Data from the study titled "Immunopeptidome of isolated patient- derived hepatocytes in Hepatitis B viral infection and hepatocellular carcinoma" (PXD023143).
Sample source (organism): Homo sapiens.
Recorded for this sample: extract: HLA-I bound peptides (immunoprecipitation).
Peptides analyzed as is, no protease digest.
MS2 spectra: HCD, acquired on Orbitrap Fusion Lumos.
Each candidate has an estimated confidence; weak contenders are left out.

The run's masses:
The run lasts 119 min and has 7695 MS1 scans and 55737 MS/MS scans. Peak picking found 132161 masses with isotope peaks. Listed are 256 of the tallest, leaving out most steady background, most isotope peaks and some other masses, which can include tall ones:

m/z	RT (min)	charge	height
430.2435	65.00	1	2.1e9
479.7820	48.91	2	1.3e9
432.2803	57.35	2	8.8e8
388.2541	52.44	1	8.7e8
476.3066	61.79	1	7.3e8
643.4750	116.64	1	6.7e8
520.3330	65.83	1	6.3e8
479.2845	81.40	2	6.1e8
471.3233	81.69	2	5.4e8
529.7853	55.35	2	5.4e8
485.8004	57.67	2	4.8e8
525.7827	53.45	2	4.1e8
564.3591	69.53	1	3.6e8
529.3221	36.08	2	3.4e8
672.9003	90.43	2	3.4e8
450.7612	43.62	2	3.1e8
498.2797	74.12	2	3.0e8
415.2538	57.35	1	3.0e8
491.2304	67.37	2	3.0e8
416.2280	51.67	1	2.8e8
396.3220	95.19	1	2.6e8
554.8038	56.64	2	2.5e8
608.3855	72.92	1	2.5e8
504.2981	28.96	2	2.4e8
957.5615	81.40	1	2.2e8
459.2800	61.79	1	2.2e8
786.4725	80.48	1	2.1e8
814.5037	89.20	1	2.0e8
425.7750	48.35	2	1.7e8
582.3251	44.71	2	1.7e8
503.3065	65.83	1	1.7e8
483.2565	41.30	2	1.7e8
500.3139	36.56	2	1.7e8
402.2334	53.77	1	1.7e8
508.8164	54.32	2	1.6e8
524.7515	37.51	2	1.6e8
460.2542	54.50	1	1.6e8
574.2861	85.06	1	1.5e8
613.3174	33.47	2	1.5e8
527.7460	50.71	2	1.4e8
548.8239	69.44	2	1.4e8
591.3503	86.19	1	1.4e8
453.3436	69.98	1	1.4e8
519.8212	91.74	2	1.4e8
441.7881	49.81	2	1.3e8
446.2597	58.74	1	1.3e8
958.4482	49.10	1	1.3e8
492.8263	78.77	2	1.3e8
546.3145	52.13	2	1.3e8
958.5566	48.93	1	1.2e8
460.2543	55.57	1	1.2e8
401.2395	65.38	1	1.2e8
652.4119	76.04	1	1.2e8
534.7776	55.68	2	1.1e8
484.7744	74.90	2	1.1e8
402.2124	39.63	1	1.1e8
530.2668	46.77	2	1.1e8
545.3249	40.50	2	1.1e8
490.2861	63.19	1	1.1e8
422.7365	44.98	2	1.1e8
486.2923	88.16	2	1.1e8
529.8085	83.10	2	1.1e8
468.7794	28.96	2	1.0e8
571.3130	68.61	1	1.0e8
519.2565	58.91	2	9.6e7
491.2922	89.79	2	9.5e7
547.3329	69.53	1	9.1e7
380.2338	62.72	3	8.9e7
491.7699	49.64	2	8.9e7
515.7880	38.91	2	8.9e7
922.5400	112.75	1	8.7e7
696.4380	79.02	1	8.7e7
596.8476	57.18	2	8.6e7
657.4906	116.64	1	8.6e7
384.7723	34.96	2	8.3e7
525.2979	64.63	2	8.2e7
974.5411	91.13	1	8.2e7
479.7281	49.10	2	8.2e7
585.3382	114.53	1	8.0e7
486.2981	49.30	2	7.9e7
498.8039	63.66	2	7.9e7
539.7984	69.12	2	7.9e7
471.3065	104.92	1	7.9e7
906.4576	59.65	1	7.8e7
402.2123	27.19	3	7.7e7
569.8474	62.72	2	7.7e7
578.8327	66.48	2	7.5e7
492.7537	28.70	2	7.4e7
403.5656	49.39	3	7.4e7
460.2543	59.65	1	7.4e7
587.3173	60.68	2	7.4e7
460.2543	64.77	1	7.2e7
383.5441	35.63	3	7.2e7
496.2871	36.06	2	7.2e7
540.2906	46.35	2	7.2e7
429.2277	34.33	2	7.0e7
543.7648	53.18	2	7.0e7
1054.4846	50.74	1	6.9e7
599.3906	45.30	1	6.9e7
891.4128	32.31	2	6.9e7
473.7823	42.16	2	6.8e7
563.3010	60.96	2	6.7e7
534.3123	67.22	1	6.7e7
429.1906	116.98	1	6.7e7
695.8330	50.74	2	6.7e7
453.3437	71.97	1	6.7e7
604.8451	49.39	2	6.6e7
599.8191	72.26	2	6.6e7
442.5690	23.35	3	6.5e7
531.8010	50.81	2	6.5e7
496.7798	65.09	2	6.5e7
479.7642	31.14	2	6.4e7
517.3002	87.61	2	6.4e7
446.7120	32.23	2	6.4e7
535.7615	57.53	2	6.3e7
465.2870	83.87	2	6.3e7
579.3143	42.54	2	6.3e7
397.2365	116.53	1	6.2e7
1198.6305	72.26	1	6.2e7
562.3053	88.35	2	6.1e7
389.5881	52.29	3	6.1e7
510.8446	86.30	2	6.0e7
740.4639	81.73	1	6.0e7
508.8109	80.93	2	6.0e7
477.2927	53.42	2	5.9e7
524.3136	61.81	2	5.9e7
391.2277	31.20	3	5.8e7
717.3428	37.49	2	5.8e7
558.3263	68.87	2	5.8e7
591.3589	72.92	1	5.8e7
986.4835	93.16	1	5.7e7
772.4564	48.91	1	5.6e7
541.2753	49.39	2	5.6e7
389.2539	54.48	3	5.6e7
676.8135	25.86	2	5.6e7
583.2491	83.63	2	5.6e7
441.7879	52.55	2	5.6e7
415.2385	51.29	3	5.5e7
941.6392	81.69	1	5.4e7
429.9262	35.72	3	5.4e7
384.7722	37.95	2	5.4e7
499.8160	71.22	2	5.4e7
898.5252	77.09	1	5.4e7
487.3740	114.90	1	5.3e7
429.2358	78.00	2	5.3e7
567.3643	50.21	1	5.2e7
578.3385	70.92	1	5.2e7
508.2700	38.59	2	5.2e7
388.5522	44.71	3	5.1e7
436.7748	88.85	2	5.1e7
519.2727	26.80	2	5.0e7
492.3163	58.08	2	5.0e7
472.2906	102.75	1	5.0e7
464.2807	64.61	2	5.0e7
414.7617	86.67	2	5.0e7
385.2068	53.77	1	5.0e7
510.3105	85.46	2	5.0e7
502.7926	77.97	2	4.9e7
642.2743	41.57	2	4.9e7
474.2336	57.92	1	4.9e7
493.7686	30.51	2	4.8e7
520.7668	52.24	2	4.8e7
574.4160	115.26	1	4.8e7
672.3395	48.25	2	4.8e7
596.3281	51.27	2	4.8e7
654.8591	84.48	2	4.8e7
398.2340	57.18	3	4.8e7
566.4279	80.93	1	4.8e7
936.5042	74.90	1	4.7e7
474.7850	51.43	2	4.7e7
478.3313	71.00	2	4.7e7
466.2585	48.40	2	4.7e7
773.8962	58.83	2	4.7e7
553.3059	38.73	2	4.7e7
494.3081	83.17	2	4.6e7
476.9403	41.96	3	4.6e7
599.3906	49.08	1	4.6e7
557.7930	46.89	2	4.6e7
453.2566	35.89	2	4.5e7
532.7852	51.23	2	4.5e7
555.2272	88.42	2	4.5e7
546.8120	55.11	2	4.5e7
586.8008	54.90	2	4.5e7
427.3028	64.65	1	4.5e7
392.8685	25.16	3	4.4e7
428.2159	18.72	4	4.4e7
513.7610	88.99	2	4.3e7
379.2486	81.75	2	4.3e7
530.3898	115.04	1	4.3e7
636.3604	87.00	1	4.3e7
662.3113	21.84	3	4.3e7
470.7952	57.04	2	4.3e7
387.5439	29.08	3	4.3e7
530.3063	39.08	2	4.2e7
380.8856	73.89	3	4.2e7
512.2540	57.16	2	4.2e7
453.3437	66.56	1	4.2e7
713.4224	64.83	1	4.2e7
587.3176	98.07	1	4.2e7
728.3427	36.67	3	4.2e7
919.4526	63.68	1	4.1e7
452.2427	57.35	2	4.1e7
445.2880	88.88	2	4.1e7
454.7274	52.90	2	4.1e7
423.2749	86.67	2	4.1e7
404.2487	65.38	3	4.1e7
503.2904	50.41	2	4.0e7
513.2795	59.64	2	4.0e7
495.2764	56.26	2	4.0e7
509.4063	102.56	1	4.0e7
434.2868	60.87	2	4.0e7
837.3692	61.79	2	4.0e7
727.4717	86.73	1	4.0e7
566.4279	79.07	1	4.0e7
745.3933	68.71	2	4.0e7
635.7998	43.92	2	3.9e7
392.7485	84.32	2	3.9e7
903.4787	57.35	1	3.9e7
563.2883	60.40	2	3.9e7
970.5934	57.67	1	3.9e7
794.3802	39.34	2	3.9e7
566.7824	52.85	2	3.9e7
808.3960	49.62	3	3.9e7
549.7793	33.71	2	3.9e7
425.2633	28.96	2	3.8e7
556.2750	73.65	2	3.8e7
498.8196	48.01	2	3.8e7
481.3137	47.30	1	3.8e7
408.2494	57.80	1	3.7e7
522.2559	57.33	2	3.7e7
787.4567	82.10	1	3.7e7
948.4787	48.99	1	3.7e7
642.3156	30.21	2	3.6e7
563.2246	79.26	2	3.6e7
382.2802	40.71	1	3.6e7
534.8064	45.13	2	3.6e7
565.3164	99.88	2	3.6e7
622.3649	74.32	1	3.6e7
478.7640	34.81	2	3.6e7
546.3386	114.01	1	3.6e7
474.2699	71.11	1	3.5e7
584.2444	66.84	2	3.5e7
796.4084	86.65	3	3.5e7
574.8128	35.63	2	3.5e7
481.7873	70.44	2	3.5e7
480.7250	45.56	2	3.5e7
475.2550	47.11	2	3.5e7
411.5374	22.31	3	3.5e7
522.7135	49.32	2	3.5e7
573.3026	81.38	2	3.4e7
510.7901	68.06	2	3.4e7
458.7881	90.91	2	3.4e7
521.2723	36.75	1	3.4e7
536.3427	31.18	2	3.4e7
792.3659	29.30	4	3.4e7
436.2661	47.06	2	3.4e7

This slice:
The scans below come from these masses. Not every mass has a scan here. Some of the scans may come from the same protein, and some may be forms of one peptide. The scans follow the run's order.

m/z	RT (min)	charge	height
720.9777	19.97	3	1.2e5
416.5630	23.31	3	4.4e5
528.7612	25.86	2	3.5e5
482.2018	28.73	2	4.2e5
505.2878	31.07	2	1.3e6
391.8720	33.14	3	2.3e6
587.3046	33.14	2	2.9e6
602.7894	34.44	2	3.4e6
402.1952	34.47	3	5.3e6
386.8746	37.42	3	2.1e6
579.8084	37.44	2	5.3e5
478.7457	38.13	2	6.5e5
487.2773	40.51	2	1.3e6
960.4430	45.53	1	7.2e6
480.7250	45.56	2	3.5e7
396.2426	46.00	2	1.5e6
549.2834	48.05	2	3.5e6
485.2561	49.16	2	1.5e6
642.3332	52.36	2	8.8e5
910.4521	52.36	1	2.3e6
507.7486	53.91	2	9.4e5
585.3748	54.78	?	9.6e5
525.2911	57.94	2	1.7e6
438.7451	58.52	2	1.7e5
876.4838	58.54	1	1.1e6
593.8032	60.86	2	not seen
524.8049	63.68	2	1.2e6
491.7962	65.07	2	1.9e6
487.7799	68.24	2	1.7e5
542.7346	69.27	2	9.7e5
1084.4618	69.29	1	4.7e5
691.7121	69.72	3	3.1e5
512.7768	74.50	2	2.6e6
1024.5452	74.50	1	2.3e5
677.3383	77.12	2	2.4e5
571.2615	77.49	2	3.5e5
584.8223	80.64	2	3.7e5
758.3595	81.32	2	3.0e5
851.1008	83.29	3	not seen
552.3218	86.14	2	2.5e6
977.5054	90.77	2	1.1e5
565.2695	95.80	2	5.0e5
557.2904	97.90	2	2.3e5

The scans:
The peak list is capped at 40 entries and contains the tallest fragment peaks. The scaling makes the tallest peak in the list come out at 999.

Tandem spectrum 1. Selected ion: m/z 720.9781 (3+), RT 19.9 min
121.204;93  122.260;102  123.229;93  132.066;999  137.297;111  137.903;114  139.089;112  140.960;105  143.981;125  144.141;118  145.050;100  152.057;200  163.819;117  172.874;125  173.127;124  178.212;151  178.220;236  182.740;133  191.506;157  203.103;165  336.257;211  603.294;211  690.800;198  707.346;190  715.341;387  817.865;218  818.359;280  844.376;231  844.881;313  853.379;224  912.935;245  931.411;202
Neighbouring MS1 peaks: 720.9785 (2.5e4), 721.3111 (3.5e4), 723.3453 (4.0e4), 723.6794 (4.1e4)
Assigned peaks: -
Likeliest peptide: unassigned

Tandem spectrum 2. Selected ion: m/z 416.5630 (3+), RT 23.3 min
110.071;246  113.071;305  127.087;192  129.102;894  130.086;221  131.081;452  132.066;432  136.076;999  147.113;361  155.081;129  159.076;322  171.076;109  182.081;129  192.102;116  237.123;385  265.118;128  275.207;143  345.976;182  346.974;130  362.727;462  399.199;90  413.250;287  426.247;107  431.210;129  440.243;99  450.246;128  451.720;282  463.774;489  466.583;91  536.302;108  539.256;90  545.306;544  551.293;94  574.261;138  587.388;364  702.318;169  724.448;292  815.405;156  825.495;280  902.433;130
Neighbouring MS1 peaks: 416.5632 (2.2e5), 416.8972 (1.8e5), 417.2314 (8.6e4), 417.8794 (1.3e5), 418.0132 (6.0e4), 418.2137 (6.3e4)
Assigned peaks: {"imm. H": 110.071, "y1-H2O": 129.102, "y1-NH3": 130.086, "a2": 131.081, "imm. Y": 136.076, "y1": 147.113, "b2": 159.076, "internal TY-CO": 237.123, "internal TY": 265.118, "y2": 275.207, "y6++": 362.727, "y7++": 413.250, "internal HAQI": 450.246, "y8++": 463.774, "y9-H2O++": 536.302, "y9++": 545.306, "b10++": 551.293, "y5": 587.388, "y6": 724.448, "y7": 825.495}
Likeliest peptide: GTYTTHAQIKK [0.99]

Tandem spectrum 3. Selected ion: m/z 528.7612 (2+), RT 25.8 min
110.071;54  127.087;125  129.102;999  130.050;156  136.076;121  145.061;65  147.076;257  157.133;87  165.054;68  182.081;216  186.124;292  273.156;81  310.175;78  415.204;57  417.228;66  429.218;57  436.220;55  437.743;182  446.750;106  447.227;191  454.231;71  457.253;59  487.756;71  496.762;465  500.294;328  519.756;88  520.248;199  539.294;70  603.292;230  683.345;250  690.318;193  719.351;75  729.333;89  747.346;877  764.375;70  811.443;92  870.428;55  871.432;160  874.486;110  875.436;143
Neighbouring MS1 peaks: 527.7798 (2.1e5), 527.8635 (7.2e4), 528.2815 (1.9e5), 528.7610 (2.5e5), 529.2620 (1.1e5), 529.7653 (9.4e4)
Assigned peaks: {"imm. Y": 136.076, "y1": 182.081, "internal SGK": 273.156, "y2": 310.175, "b3": 417.228, "b8-H2O++": 429.218, "y4-H2O": 436.220, "y4": 454.231, "prec-CH4SO++": 496.762, "prec-H2O++": 519.756, "prec-NH3++": 520.248, "b5-CH4SO": 539.294, "b5": 603.292, "b7-CH4SO": 683.345, "b6": 690.318, "a7": 719.351, "b7-H2O": 729.333, "b7": 747.346, "b8-CH4SO": 811.443, "b8": 875.436}
Likeliest peptide: RIM[+15.9949]GESGKY [0.99]

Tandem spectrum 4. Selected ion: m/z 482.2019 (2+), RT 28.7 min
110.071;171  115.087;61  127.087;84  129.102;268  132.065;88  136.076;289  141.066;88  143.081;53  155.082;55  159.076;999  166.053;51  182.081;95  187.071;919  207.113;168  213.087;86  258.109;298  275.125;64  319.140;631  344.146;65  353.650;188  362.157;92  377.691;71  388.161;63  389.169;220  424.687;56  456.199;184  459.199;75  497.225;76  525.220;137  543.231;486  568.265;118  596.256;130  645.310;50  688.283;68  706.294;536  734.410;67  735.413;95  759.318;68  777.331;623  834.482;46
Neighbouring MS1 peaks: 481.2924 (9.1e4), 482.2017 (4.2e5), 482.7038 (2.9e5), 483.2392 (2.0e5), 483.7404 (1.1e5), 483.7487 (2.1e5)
Assigned peaks: {"imm. H": 110.071, "internal AA-CO": 115.087, "imm. Y": 136.076, "internal AA": 143.081, "a2": 159.076, "y1": 182.081, "b2": 187.071, "b3": 258.109, "internal HH": 275.125, "y2": 319.140, "internal SHH-H2O": 344.146, "y5++": 353.650, "internal SHH": 362.157, "internal YSH": 388.161, "y6++": 389.169, "y7++": 424.687, "y3": 456.199, "internal AYSH": 459.199, "y4-H2O": 525.220, "y4": 543.231, "y5-H2O": 688.283, "y5": 706.294, "y6-H2O": 759.318, "y6": 777.331}
Likeliest peptide: DAAYSHHY [0.99]

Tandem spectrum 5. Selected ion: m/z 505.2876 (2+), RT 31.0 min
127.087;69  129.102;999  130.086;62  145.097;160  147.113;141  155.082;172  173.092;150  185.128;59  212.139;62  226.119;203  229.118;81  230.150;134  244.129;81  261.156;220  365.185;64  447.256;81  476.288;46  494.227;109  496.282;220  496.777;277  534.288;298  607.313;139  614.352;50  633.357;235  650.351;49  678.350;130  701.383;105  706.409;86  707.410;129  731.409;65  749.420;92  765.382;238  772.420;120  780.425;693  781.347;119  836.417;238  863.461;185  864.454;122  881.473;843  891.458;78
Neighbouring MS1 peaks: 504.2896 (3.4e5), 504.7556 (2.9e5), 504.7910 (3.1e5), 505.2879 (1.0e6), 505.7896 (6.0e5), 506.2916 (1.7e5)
Assigned peaks: {"y1-H2O": 129.102, "y1-NH3": 130.086, "y1": 147.113, "b2-H2O": 212.139, "b2": 230.150, "y2-NH3": 244.129, "y2": 261.156, "y4": 447.256, "b4": 476.288, "prec-H2O++": 496.282, "prec-NH3++": 496.777, "y5": 534.288, "y6": 633.357, "b6": 650.351, "b7-H2O": 731.409, "b7": 749.420, "y7": 780.425, "b8": 863.461, "y8-NH3": 864.454, "y8": 881.473}
Likeliest peptide: KTFVSSVNK [0.99]

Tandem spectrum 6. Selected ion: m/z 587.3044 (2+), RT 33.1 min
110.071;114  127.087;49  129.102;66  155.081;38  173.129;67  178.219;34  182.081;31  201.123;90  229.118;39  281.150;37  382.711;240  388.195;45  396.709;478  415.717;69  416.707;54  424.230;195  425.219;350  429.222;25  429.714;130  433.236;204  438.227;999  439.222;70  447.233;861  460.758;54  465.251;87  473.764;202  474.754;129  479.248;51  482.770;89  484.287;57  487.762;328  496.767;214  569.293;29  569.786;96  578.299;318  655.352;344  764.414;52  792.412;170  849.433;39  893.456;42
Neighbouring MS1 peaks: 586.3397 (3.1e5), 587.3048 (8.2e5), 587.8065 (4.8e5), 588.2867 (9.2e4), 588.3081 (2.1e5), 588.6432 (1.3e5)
Assigned peaks: {"imm. H": 110.071, "internal TV-CO": 173.129, "y1": 182.081, "internal TV": 201.123, "internal VE": 229.118, "y2": 281.150, "b7-NH3++": 388.195, "b7++": 396.709, "b8-H2O++": 438.227, "b8++": 447.233, "b4": 484.287, "b9-H2O++": 487.762, "b9++": 496.767, "prec-H2O++": 578.299, "b6": 655.352, "a7": 764.414, "b7": 792.412, "b8": 893.456}
Likeliest peptide: RVVEGNHTVY [0.99]

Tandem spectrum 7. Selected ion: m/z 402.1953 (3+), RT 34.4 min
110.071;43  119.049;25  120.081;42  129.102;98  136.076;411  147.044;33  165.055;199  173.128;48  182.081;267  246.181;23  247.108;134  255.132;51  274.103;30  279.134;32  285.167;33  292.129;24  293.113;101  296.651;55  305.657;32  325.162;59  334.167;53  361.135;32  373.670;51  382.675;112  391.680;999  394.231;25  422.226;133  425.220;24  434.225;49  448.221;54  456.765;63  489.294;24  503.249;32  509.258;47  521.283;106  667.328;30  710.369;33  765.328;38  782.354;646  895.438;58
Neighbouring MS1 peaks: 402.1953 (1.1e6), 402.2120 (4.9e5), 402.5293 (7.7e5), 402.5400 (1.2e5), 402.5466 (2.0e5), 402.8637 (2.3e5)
Assigned peaks: {"imm. H": 110.071, "imm. Y": 136.076, "y1": 182.081, "b4++": 255.132, "internal TGD": 274.103, "b2": 285.167, "y2-H2O": 292.129, "y2-NH3": 293.113, "b5-H2O++": 296.651, "b5++": 305.657, "b6-H2O++": 325.162, "b6++": 334.167, "internal STGD": 361.135, "b7-H2O++": 382.675, "b7++": 391.680, "a3": 394.231, "b3": 422.226, "b8++": 448.221, "b9-H2O++": 503.249, "b4": 509.258, "b6": 667.328, "b7-NH3": 765.328, "b7": 782.354, "b8": 895.438}
Likeliest peptide: RQHSTGDLQY [0.99]

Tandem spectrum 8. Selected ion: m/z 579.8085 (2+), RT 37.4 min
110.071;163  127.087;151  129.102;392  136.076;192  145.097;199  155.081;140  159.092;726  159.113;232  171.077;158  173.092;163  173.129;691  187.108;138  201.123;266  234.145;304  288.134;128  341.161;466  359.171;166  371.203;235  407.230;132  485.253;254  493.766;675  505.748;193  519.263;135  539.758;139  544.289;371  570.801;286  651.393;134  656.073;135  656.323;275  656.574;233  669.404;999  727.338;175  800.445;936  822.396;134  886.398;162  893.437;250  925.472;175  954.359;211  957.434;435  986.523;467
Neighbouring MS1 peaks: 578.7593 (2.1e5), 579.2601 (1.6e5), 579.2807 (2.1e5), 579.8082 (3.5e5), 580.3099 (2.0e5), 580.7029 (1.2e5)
Assigned peaks: {"imm. H": 110.071, "y1-H2O": 129.102, "a2": 145.097, "b2-H2O": 155.081, "imm. W": 159.092, "b2": 173.092, "y2": 234.145, "internal TW": 288.134, "b3-H2O": 341.161, "b3": 359.171, "y3": 371.203, "y8-NH3++": 485.253, "y8++": 493.766, "y9++": 544.289, "prec-H2O++": 570.801, "y6-H2O": 651.393, "y6": 669.404, "y7": 800.445, "b8": 925.472, "y8": 986.523}
Likeliest peptide: ATWMGKIHSK [0.99]

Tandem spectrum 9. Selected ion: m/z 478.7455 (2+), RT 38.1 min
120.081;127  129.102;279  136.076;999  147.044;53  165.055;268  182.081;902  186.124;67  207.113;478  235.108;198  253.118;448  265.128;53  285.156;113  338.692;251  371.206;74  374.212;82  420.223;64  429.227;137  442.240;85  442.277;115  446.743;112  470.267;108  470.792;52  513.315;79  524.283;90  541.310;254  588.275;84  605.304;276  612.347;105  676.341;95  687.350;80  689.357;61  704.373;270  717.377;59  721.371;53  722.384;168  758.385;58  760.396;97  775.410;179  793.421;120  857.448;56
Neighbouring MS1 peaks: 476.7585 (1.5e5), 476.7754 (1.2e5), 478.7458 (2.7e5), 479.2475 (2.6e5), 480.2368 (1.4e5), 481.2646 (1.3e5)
Assigned peaks: {"imm. Y": 136.076, "y1": 182.081, "internal GK": 186.124, "a2": 207.113, "b2": 235.108, "y2": 253.118, "internal NAV": 285.156, "internal AGKN": 371.206, "b4": 420.223, "b6-NH3": 588.275, "b6": 605.304, "b7-NH3": 687.350, "b7": 704.373, "y7": 722.384, "b8-NH3": 758.385, "b8": 775.410, "y8": 793.421}
Likeliest peptide: YAGKNAVAY [0.99]

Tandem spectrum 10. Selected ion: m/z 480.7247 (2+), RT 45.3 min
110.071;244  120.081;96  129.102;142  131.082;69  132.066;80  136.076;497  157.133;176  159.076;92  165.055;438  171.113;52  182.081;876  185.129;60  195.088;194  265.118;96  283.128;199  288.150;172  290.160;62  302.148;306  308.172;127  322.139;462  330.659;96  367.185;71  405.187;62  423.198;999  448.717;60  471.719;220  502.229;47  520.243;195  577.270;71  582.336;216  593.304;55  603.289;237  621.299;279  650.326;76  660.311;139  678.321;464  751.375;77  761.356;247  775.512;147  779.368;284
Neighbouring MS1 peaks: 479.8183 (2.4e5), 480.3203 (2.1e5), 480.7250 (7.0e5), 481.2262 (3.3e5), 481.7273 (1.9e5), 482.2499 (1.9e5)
Assigned peaks: {"imm. H": 110.071, "internal TG-CO": 131.082, "imm. Y": 136.076, "internal TG": 159.076, "internal GI": 171.113, "y1": 182.081, "b2": 195.088, "y2-H2O": 265.118, "y2": 283.128, "b3-H2O": 290.160, "b6-H2O++": 302.148, "b3": 308.172, "y3-H2O": 322.139, "b7-H2O++": 330.659, "b4-H2O": 405.187, "b4": 423.198, "prec-H2O++": 471.719, "a6": 593.304, "b6-H2O": 603.289, "b6": 621.299, "a7": 650.326, "b7-H2O": 660.311, "b7": 678.321, "a8": 751.375, "b8-H2O": 761.356, "b8": 779.368}
Likeliest peptide: HGIDPTGTY [0.99]

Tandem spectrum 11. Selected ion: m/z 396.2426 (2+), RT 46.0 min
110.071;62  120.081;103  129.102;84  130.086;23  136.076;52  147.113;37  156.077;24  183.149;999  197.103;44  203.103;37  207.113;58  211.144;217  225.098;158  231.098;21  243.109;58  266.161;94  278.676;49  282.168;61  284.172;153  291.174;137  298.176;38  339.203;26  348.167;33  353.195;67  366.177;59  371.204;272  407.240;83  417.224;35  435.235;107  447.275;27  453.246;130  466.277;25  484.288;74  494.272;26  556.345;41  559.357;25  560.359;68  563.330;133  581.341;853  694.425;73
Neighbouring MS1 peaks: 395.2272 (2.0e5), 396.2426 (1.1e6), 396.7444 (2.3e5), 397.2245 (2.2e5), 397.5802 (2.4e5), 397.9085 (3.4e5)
Assigned peaks: {"imm. H": 110.071, "y1-H2O": 129.102, "y1-NH3": 130.086, "y1": 147.113, "a2": 183.149, "internal SH-CO": 197.103, "b2": 211.144, "internal SH": 225.098, "y2-H2O": 266.161, "y5-H2O++": 282.168, "y2": 284.172, "y5++": 291.174, "internal PIS": 298.176, "y6-NH3++": 339.203, "y3-H2O": 353.195, "y3": 371.204, "internal PISH": 435.235, "y4-H2O": 466.277, "y4": 484.288, "y5-H2O": 563.330, "y5": 581.341, "y6": 694.425}
Likeliest peptide: PLPISHK [0.90]

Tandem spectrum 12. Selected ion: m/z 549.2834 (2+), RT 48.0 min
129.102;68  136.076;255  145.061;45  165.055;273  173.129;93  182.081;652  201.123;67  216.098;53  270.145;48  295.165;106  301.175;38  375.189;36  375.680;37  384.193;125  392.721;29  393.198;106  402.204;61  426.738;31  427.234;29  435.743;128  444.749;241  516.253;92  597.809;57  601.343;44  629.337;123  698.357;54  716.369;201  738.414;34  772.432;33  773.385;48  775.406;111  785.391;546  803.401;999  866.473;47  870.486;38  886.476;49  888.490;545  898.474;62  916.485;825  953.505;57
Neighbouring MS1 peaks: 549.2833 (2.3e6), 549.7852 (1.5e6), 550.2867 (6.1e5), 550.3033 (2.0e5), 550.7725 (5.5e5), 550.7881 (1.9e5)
Assigned peaks: {"imm. Y": 136.076, "b2": 145.061, "internal IS-CO": 173.129, "y1": 182.081, "internal IS": 201.123, "internal SQ": 216.098, "y2": 295.165, "b8-H2O++": 393.198, "b8++": 402.204, "b5": 516.253, "a6": 601.343, "b6": 629.337, "b7-H2O": 698.357, "b7": 716.369, "y6": 738.414, "a8": 775.406, "b8-H2O": 785.391, "b8": 803.401, "y7": 866.473, "a9": 888.490, "b9-H2O": 898.474, "b9": 916.485, "y8": 953.505}
Likeliest peptide: SGSQRISSIY [0.99]

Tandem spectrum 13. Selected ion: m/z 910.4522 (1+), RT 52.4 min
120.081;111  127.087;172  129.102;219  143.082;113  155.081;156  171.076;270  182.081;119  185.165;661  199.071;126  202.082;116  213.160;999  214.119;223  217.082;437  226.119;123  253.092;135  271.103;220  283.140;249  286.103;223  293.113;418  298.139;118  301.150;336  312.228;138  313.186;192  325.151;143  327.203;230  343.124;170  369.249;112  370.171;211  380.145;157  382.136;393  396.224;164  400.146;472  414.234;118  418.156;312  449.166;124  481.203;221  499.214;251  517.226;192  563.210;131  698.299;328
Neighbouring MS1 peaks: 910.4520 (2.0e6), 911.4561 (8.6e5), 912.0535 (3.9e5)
Assigned peaks: {"y1": 182.081, "a2": 185.165, "internal GGS": 202.082, "b2": 213.160, "internal VGG": 214.119, "y2-H2O": 293.113, "internal VGGS": 301.150, "b3": 312.228, "internal IVGG": 327.203, "b4": 369.249, "y3-H2O": 380.145, "y7": 698.299}
Likeliest peptide: VIVGGSSEY [0.99]

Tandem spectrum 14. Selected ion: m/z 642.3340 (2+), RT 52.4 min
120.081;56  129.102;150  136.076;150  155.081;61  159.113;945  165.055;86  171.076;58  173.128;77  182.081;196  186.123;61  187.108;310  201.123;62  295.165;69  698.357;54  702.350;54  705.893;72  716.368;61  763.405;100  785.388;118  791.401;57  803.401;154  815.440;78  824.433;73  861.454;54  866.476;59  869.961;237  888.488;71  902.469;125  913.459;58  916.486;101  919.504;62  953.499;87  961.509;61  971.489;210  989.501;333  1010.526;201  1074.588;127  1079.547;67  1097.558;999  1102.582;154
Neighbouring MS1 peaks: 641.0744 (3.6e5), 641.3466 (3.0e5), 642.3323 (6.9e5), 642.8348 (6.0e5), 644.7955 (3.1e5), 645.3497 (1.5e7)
Relative to scan 12, this peptide measures about 186.10 Da heavier. The peaks in common include scan 12's y1, y2, y7 and y8. Moved by the same mass: scan 12's b5 to 702.350 (b7 here), b6 to 815.440 (b8 here), b7 to 902.469 (b9 here), b8 to 989.501 (b10 here), b9 to 1102.582 (b11 here).
Assigned peaks: {"imm. Y": 136.076, "a2": 159.113, "internal IS-CO": 173.128, "y1": 182.081, "b2": 187.108, "internal IS": 201.123, "y2": 295.165, "b7": 702.350, "b8": 815.440, "y7": 866.476, "b9": 902.469, "y8": 953.499, "a10": 961.509, "b10-H2O": 971.489, "b10": 989.501, "y9": 1010.526, "a11": 1074.588, "y10-H2O": 1079.547, "y10": 1097.558, "b11": 1102.582}
Likeliest peptide: SVSGSQRISSIY [0.99]

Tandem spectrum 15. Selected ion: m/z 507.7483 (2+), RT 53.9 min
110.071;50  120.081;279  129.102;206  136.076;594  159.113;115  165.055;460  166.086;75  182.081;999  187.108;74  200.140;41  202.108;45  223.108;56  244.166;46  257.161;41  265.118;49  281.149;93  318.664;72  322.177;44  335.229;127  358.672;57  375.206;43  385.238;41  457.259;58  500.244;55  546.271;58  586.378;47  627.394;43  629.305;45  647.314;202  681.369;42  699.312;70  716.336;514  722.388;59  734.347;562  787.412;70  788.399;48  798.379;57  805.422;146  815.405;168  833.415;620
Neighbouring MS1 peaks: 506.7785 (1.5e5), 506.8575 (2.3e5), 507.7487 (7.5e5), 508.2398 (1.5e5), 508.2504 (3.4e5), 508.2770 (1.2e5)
Assigned peaks: {"imm. F": 120.081, "imm. Y": 136.076, "internal SV-CO": 159.113, "y1": 182.081, "internal SV": 187.108, "b2": 257.161, "y2": 281.149, "b7-H2O++": 358.672, "b5": 500.244, "b6-H2O": 629.305, "b6": 647.314, "b7-H2O": 716.336, "b7": 734.347, "a8": 805.422, "b8-H2O": 815.405, "b8": 833.415}
Likeliest peptide: KQGEGFSVY [0.99]

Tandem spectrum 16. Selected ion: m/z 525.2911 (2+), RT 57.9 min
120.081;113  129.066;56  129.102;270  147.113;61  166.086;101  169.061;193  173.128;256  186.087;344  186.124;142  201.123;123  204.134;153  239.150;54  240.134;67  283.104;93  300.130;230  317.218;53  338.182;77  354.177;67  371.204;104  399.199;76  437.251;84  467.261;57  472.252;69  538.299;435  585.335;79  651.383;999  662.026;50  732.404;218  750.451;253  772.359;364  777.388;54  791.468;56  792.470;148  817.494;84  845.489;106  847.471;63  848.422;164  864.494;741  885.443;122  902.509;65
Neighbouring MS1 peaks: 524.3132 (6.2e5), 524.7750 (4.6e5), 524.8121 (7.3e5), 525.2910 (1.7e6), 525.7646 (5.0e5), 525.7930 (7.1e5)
Assigned peaks: {"b2-NH3": 169.061, "internal TV-CO": 173.128, "b2": 186.087, "internal TV": 201.123, "b3-NH3": 283.104, "b3": 300.130, "y2": 338.182, "a4": 371.204, "b4": 399.199, "y3": 437.251, "y4": 538.299, "y5": 651.383, "y6": 750.451, "y7-NH3": 847.471, "y7": 864.494}
Likeliest peptide: GQNVLTVRY [0.99]

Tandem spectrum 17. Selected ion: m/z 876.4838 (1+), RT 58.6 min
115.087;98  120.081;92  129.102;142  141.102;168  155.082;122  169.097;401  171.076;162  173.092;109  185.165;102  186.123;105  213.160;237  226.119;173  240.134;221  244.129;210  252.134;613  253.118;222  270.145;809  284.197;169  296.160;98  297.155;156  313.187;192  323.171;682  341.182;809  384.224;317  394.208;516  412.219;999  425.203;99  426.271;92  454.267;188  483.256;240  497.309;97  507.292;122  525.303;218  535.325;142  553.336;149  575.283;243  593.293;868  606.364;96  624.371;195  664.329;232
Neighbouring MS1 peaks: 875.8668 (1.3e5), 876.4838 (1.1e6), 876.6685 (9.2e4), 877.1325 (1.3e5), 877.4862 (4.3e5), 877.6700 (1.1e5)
Assigned peaks: {"a2": 185.165, "b2": 213.160, "internal ATA-H2O": 226.119, "internal APA": 240.134, "internal ATA": 244.129, "internal PAT-H2O": 252.134, "y2": 253.118, "internal PAT": 270.145, "b3": 284.197, "internal APAT": 341.182, "internal PATAA": 412.219, "y4": 425.203, "b6-H2O": 535.325, "b6": 553.336, "y6-H2O": 575.283, "y6": 593.293, "b7-H2O": 606.364, "b7": 624.371, "y7": 664.329}
Likeliest peptide: LVAPATAAY [0.99]

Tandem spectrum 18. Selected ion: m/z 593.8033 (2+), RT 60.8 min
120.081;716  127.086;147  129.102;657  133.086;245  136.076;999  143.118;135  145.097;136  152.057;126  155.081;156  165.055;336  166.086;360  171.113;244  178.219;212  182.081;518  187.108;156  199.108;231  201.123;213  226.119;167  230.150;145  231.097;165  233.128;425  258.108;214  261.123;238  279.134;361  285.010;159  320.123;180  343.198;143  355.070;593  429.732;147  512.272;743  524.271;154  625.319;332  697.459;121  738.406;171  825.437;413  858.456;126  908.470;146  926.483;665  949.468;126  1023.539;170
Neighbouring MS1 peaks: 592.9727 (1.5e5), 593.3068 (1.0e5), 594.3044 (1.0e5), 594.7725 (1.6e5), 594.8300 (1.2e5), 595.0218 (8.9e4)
Assigned peaks: {"imm. F": 120.081, "imm. Y": 136.076, "y1": 166.086, "internal PT-CO": 171.113, "internal PT": 199.108, "internal SL": 201.123, "internal TK": 230.150, "internal TE": 231.097, "a2": 233.128, "b2": 261.123, "y9++": 512.272, "y4": 524.271, "y5": 625.319, "y6": 738.406, "y7": 825.437, "y8-H2O": 908.470, "y8": 926.483, "y9": 1023.539}
Likeliest peptide: YPTSLTKTEF [0.99]

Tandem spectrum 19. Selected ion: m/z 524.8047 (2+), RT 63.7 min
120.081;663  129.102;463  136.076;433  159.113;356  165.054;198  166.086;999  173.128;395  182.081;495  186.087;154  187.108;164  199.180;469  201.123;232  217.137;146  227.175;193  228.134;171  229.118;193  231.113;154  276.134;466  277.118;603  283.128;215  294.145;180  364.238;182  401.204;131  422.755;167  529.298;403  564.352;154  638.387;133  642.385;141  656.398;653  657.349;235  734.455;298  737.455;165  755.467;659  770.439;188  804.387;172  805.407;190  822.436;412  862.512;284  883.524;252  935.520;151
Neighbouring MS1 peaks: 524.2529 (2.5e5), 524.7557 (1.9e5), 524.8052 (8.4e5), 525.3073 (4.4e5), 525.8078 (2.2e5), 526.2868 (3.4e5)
Assigned peaks: {"imm. F": 120.081, "y1": 166.086, "a2": 199.180, "internal EV-CO": 201.123, "b2": 227.175, "internal VQ": 228.134, "internal EV": 229.118, "y2-H2O": 276.134, "y2-NH3": 277.118, "y2": 294.145, "internal ATEV": 401.204, "b6-H2O": 638.387, "b6": 656.398, "b7-H2O": 737.455, "b7": 755.467, "y7-NH3": 805.407, "y7": 822.436, "b8": 883.524, "y8": 935.520}
Likeliest peptide: ILKATEVQF [0.95]

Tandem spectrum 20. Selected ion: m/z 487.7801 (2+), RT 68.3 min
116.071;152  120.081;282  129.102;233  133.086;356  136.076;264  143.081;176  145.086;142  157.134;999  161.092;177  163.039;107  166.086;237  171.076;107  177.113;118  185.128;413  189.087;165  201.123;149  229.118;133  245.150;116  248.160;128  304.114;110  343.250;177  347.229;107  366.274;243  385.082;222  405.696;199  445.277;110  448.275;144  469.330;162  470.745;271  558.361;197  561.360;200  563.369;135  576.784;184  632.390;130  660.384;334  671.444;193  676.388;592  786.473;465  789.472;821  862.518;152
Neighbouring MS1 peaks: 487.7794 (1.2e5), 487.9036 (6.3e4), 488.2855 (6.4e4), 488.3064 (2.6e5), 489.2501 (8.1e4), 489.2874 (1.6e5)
Assigned peaks: {"y1-H2O": 129.102, "a2": 161.092, "b2-H2O": 171.076, "b2": 189.087, "b3": 304.114, "y4": 445.277, "y5": 558.361, "y6": 671.444, "y7": 786.473}
Likeliest peptide: STDLLNALK [0.99]

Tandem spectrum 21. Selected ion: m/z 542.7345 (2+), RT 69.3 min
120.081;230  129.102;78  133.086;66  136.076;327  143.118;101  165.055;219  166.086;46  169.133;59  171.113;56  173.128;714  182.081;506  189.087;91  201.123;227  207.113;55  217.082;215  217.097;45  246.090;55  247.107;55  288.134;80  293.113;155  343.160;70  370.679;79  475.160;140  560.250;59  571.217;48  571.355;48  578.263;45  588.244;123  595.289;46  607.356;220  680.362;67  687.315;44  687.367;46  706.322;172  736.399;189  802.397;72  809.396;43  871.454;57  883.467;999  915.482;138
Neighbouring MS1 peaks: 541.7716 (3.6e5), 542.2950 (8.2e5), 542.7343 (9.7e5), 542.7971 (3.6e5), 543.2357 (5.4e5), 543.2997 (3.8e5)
Assigned peaks: {"imm. Y": 136.076, "y1": 182.081, "b2": 246.090, "y2-H2O": 293.113, "internal NDL": 343.160, "b4": 475.160, "a5": 560.250, "b5-NH3": 571.217, "b5": 588.244, "b6": 687.315}
Likeliest peptide: NMNDLVSEY [0.99]

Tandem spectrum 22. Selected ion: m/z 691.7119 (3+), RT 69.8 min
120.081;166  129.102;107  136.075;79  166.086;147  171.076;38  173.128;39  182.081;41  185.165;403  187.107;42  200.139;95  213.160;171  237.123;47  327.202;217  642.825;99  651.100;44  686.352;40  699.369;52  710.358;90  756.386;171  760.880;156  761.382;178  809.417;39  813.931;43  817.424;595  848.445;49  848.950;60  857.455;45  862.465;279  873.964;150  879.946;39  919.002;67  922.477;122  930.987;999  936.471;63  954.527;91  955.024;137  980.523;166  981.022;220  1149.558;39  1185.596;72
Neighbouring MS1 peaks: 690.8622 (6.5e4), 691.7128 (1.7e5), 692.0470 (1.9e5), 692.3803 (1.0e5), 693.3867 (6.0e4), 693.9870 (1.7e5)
Assigned peaks: {"imm. F": 120.081, "y1": 166.086, "a2": 185.165, "b2": 213.160, "y2": 237.123, "b3": 327.202, "y12++": 710.358, "y13++": 760.880, "y13++ isotope": 761.382, "y14++": 817.424, "b15++": 862.465, "y15++": 873.964, "b16++": 919.002, "y16-NH3++": 922.477, "y16++": 930.987, "b17++": 954.527, "b17++ isotope": 955.024, "y17++": 980.523, "y17++ isotope": 981.022, "y10": 1149.558}
Likeliest peptide: IVNILTNRSNAQRQDIAF [0.99]

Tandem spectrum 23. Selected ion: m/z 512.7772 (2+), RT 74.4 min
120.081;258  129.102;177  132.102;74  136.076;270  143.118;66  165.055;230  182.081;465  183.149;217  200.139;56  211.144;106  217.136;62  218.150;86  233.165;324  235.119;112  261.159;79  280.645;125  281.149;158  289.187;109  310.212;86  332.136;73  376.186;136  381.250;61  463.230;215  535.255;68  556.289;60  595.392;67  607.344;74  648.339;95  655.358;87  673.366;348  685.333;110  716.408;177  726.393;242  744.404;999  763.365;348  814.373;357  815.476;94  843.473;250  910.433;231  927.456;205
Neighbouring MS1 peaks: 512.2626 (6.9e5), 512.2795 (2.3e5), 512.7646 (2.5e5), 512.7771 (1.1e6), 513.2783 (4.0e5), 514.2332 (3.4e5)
Assigned peaks: {"imm. Y": 136.076, "y1": 182.081, "internal LP-CO": 183.149, "internal LP": 211.144, "b2": 235.119, "b5++": 280.645, "y2": 281.149, "b3-H2O": 332.136, "internal PLAV": 381.250, "b4": 463.230, "internal PDLPLA": 607.344, "b6-H2O": 655.358, "b6": 673.366, "a7": 716.408, "b7-H2O": 726.393, "b7": 744.404, "a8": 815.476, "b8": 843.473}
Likeliest peptide: HPDLPLAVY [0.99]

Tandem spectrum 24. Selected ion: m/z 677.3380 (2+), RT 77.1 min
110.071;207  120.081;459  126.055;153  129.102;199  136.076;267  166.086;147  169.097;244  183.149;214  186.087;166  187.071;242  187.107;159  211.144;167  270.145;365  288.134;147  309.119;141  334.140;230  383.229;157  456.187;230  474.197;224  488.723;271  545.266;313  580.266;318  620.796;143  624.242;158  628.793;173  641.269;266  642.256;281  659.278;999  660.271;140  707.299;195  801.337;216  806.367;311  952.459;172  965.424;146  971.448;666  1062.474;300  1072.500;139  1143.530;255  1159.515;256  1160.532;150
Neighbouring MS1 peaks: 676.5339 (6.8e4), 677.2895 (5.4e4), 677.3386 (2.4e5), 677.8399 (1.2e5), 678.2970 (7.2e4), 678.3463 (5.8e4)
Assigned peaks: {"imm. H": 110.071, "imm. F": 120.081, "y1": 166.086, "a2": 183.149, "b2": 211.144, "internal PAT": 270.145, "b4": 383.229, "b10++": 545.266, "y11++": 620.796, "internal PDEIDH": 707.299, "b9": 952.459, "y8": 971.448, "y9": 1072.500, "y10": 1143.530}
Likeliest peptide: LPATPDEIDHVF [0.99]

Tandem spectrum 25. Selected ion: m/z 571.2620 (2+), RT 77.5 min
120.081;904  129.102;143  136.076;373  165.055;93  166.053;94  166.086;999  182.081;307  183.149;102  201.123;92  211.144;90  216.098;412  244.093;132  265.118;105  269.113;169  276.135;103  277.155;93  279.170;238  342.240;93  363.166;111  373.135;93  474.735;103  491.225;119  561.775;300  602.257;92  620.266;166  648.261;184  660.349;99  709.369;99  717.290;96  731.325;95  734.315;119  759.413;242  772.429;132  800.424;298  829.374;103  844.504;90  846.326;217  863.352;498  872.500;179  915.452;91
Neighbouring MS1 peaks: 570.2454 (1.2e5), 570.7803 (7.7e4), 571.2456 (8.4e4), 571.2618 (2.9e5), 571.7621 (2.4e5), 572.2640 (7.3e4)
Assigned peaks: {"imm. F": 120.081, "y1": 166.086, "b2": 216.098, "internal EN": 244.093, "internal QF": 276.135, "y2": 279.170, "b3": 363.166, "internal ENE": 373.135, "b4": 491.225, "b5-H2O": 602.257, "b5": 620.266, "b6-NH3": 717.290, "b6": 734.315, "b7-NH3": 846.326, "b7": 863.352}
Likeliest peptide: SQFQENELF [0.99]

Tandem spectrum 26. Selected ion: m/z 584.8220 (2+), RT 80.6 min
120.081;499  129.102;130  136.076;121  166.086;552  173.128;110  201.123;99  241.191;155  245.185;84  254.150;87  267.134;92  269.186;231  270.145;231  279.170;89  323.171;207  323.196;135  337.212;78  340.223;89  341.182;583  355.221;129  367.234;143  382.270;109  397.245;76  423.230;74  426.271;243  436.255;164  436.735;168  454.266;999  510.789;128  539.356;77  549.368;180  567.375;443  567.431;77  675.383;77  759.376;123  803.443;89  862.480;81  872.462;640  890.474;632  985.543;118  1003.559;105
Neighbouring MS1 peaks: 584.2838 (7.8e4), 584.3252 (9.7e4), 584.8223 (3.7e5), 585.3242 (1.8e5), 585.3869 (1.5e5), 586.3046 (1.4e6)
Assigned peaks: {"imm. F": 120.081, "y1": 166.086, "y2": 279.170, "b8-H2O++": 436.735, "b6": 675.383, "b7": 803.443, "a8": 862.480, "b8-H2O": 872.462, "b8": 890.474, "b9-H2O": 985.543, "b9": 1003.559}
Likeliest peptide: LPVHLDQSIF [0.90]

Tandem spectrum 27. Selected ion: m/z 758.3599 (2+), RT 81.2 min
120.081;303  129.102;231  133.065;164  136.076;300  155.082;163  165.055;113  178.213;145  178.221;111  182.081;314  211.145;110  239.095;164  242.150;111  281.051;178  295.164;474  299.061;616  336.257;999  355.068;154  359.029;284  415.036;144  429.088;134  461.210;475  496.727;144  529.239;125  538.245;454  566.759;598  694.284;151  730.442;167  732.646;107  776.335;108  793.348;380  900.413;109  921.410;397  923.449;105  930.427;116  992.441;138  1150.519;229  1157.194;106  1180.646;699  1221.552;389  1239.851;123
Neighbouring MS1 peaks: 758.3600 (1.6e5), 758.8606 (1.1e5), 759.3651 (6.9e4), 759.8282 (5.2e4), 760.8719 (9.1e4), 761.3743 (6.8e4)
Assigned peaks: {"imm. F": 120.081, "imm. Y": 136.076, "y1": 182.081, "internal GAL": 242.150, "y2": 295.164, "b6": 694.284, "b7": 793.348, "b8": 921.410, "b9": 992.441, "b11": 1150.519, "b12": 1221.552}
Likeliest peptide: YPFDNGVQATGALY [0.99]

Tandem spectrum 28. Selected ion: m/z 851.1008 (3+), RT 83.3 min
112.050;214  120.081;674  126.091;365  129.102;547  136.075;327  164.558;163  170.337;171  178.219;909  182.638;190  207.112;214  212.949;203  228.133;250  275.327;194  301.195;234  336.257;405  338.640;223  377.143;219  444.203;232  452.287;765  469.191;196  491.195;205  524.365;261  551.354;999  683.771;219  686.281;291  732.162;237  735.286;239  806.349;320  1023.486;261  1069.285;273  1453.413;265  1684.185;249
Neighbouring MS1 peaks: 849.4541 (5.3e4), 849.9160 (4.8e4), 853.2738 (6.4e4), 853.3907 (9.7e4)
Assigned peaks: -
Likeliest peptide: no peptide assigned

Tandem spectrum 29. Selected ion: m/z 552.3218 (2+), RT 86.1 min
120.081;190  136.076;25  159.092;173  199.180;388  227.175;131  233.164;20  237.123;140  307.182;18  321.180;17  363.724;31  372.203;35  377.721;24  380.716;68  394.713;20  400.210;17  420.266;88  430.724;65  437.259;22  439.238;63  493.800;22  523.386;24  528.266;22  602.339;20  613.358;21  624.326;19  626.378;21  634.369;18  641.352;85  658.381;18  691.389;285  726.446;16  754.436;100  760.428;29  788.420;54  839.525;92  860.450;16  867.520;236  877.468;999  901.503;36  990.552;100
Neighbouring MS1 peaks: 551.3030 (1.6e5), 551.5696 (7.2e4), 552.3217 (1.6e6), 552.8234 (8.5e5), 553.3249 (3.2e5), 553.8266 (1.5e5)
Assigned peaks: {"imm. F": 120.081, "imm. W": 159.092, "a2": 199.180, "b2": 227.175, "y2": 237.123, "b6++": 377.721, "internal WGR": 400.210, "y7-NH3++": 430.724, "y7++": 439.238, "internal WGRQ": 528.266, "b5": 626.378, "y5": 634.369, "y6": 691.389, "a6": 726.446, "b6": 754.436, "a7": 839.525, "b7": 867.520, "y7": 877.468, "y8": 990.552}
Likeliest peptide: LLWGRQLFA [0.99]

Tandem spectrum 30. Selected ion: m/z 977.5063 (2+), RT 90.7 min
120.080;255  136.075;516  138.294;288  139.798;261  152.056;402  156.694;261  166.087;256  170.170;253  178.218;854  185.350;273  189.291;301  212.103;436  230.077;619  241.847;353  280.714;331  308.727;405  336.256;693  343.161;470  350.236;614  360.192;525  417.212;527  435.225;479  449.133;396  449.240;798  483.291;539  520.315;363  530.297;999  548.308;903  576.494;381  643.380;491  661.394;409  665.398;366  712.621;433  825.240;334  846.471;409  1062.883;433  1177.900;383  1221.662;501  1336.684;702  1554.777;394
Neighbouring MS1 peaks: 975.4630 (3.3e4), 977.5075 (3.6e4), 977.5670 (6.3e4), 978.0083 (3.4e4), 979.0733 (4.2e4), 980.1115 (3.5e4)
Assigned peaks: {"imm. F": 120.080, "y1": 166.087, "b2": 230.077, "b3": 343.161, "b11": 1221.662, "b12": 1336.684}
Likeliest peptide: NDLPALERALQDPNVAAF [0.90]

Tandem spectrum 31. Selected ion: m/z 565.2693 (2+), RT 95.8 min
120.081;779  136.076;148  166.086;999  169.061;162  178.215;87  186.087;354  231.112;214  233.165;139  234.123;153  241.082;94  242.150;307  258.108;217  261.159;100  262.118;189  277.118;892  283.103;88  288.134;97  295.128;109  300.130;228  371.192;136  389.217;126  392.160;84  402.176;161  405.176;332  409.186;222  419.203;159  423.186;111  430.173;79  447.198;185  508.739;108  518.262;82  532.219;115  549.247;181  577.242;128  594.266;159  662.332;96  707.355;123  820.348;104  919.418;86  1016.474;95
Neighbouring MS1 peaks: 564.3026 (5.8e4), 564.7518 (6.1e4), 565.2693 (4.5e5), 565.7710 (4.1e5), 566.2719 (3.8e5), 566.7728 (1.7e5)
Assigned peaks: {"imm. F": 120.081, "y1": 166.086, "b2-NH3": 169.061, "b2": 186.087, "internal FL-CO": 233.165, "internal NF-CO": 234.123, "internal LQ": 242.150, "internal QE": 258.108, "internal FL": 261.159, "internal NF": 262.118, "y2-H2O": 277.118, "b3-NH3": 283.103, "y2": 295.128, "b3": 300.130, "internal LQE": 371.192, "internal FLQ": 389.217, "y3-H2O": 405.176, "internal NFF": 409.186, "a4": 419.203, "y3": 423.186, "b4-NH3": 430.173, "b4": 447.198, "y4-H2O": 518.262, "b5-NH3": 577.242, "b5": 594.266, "b6": 707.355}
Likeliest peptide: GQNFFLQEF [0.99]

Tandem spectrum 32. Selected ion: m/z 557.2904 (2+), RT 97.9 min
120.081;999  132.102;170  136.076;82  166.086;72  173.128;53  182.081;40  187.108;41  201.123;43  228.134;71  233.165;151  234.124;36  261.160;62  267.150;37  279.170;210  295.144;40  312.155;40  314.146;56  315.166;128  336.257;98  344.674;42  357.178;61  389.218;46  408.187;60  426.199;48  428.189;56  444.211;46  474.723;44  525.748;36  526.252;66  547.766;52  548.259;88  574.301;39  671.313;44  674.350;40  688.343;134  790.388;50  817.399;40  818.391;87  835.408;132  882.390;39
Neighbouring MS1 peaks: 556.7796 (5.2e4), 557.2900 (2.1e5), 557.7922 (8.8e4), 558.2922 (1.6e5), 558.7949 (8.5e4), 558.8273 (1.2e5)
Assigned peaks: {"imm. F": 120.081, "y1": 132.102, "a2": 233.165, "b2": 261.160, "internal FF-CO": 267.150, "y2": 279.170, "internal FF": 295.144, "internal QGQ": 314.146, "b3": 389.218, "internal QGQN": 428.189, "b5": 574.301, "b6-NH3": 671.313, "b6": 688.343, "b7-H2O": 817.399, "b7-NH3": 818.391, "b7": 835.408}
Likeliest peptide: FLQGQNFFL [0.99]

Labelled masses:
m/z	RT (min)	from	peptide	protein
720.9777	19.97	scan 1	unknown	-
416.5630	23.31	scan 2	GTYTTHAQIKK	MAN2C1
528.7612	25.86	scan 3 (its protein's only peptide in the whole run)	RIM[+15.9949]GESGKY	PARD3 (rests on one peptide)
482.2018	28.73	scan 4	DAAYSHHY	PARP12
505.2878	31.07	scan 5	KTFVSSVNK	FMO3
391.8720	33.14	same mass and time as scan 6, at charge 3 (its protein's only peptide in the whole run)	RVVEGNHTVY	CYTH1 (rests on one peptide)
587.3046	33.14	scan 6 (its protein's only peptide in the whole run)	RVVEGNHTVY	CYTH1 (rests on one peptide)
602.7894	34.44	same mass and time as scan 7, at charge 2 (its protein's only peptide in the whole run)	RQHSTGDLQY	SPIC (rests on one peptide)
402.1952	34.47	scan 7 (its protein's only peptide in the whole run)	RQHSTGDLQY	SPIC (rests on one peptide)
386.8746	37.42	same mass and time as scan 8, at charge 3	ATWMGKIHSK	PEPD
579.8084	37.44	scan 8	ATWMGKIHSK	PEPD
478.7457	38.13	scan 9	YAGKNAVAY	PARP14
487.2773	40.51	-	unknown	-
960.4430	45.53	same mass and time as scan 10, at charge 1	HGIDPTGTY	TUBB (or a close relative)
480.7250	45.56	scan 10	HGIDPTGTY	TUBB (or a close relative)
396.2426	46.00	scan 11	PLPISHK	-
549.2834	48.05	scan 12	SGSQRISSIY	SMC1A
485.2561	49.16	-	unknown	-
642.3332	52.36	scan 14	SVSGSQRISSIY	SMC1A
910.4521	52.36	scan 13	VIVGGSSEY	SMC1A
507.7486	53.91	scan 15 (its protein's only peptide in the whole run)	KQGEGFSVY	DMWD (rests on one peptide)
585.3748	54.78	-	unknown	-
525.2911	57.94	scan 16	GQNVLTVRY	SPATA20
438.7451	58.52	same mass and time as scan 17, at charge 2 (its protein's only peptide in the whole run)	LVAPATAAY	IRS2 (rests on one peptide)
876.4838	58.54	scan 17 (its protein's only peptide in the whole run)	LVAPATAAY	IRS2 (rests on one peptide)
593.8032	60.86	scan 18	YPTSLTKTEF	UGT2B10 (or a close relative)
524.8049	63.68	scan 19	ILKATEVQF	TLK2 (or a close relative)
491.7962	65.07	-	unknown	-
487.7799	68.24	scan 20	STDLLNALK	UGT2B10 (or a close relative)
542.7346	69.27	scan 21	NMNDLVSEY	TUBB (or a close relative)
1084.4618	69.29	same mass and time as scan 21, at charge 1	NMNDLVSEY	TUBB (or a close relative)
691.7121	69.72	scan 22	IVNILTNRSNAQRQDIAF	ANXA2
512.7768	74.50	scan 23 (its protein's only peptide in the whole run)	HPDLPLAVY	ALAD (rests on one peptide)
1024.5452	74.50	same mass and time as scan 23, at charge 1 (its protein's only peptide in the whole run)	HPDLPLAVY	ALAD (rests on one peptide)
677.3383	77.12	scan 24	LPATPDEIDHVF	PARP14
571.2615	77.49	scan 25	SQFQENELF	ALOX5
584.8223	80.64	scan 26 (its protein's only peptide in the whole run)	LPVHLDQSIF	ANG (rests on one peptide)
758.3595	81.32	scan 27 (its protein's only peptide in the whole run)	YPFDNGVQATGALY	CPM (rests on one peptide)
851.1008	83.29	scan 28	unknown	-
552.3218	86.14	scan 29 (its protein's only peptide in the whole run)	LLWGRQLFA	HPR (rests on one peptide)
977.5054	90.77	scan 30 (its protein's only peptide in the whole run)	NDLPALERALQDPNVAAF	OAT (rests on one peptide)
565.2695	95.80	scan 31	GQNFFLQEF	MAN2C1
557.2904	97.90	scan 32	FLQGQNFFL	MAN2C1

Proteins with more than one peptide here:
- Scans 2, 31 and 32: 3 peptides of Alpha-mannosidase 2C1 (MAN2C1, Q9NTJ4). These scans cover residues 350-361 and 521-531 of its 1040 residues.
- Scans 9 and 24: 2 peptides of Protein mono-ADP-ribosyltransferase PARP14 (PARP14, Q460N5). These scans cover residues 89-100 and 1701-1709 of its 1801 residues.
- Scans 10 and 21: 2 peptides of Tubulin beta chain (TUBB, P07437). These scans cover residues 28-36 and 414-422 of its 444 residues. Each could also come from a close relative.
- Scans 12, 13 and 14: 3 peptides of Structural maintenance of chromosomes protein 1A (SMC1A, Q14683). These scans cover residues 97-105 and 962-973 of its 1233 residues.
- Scans 18 and 20: 2 peptides of UDP-glucuronosyltransferase 2B10 (UGT2B10, P36537). These scans cover residues 76-85 and 421-429 of its 528 residues. Each could also come from a close relative.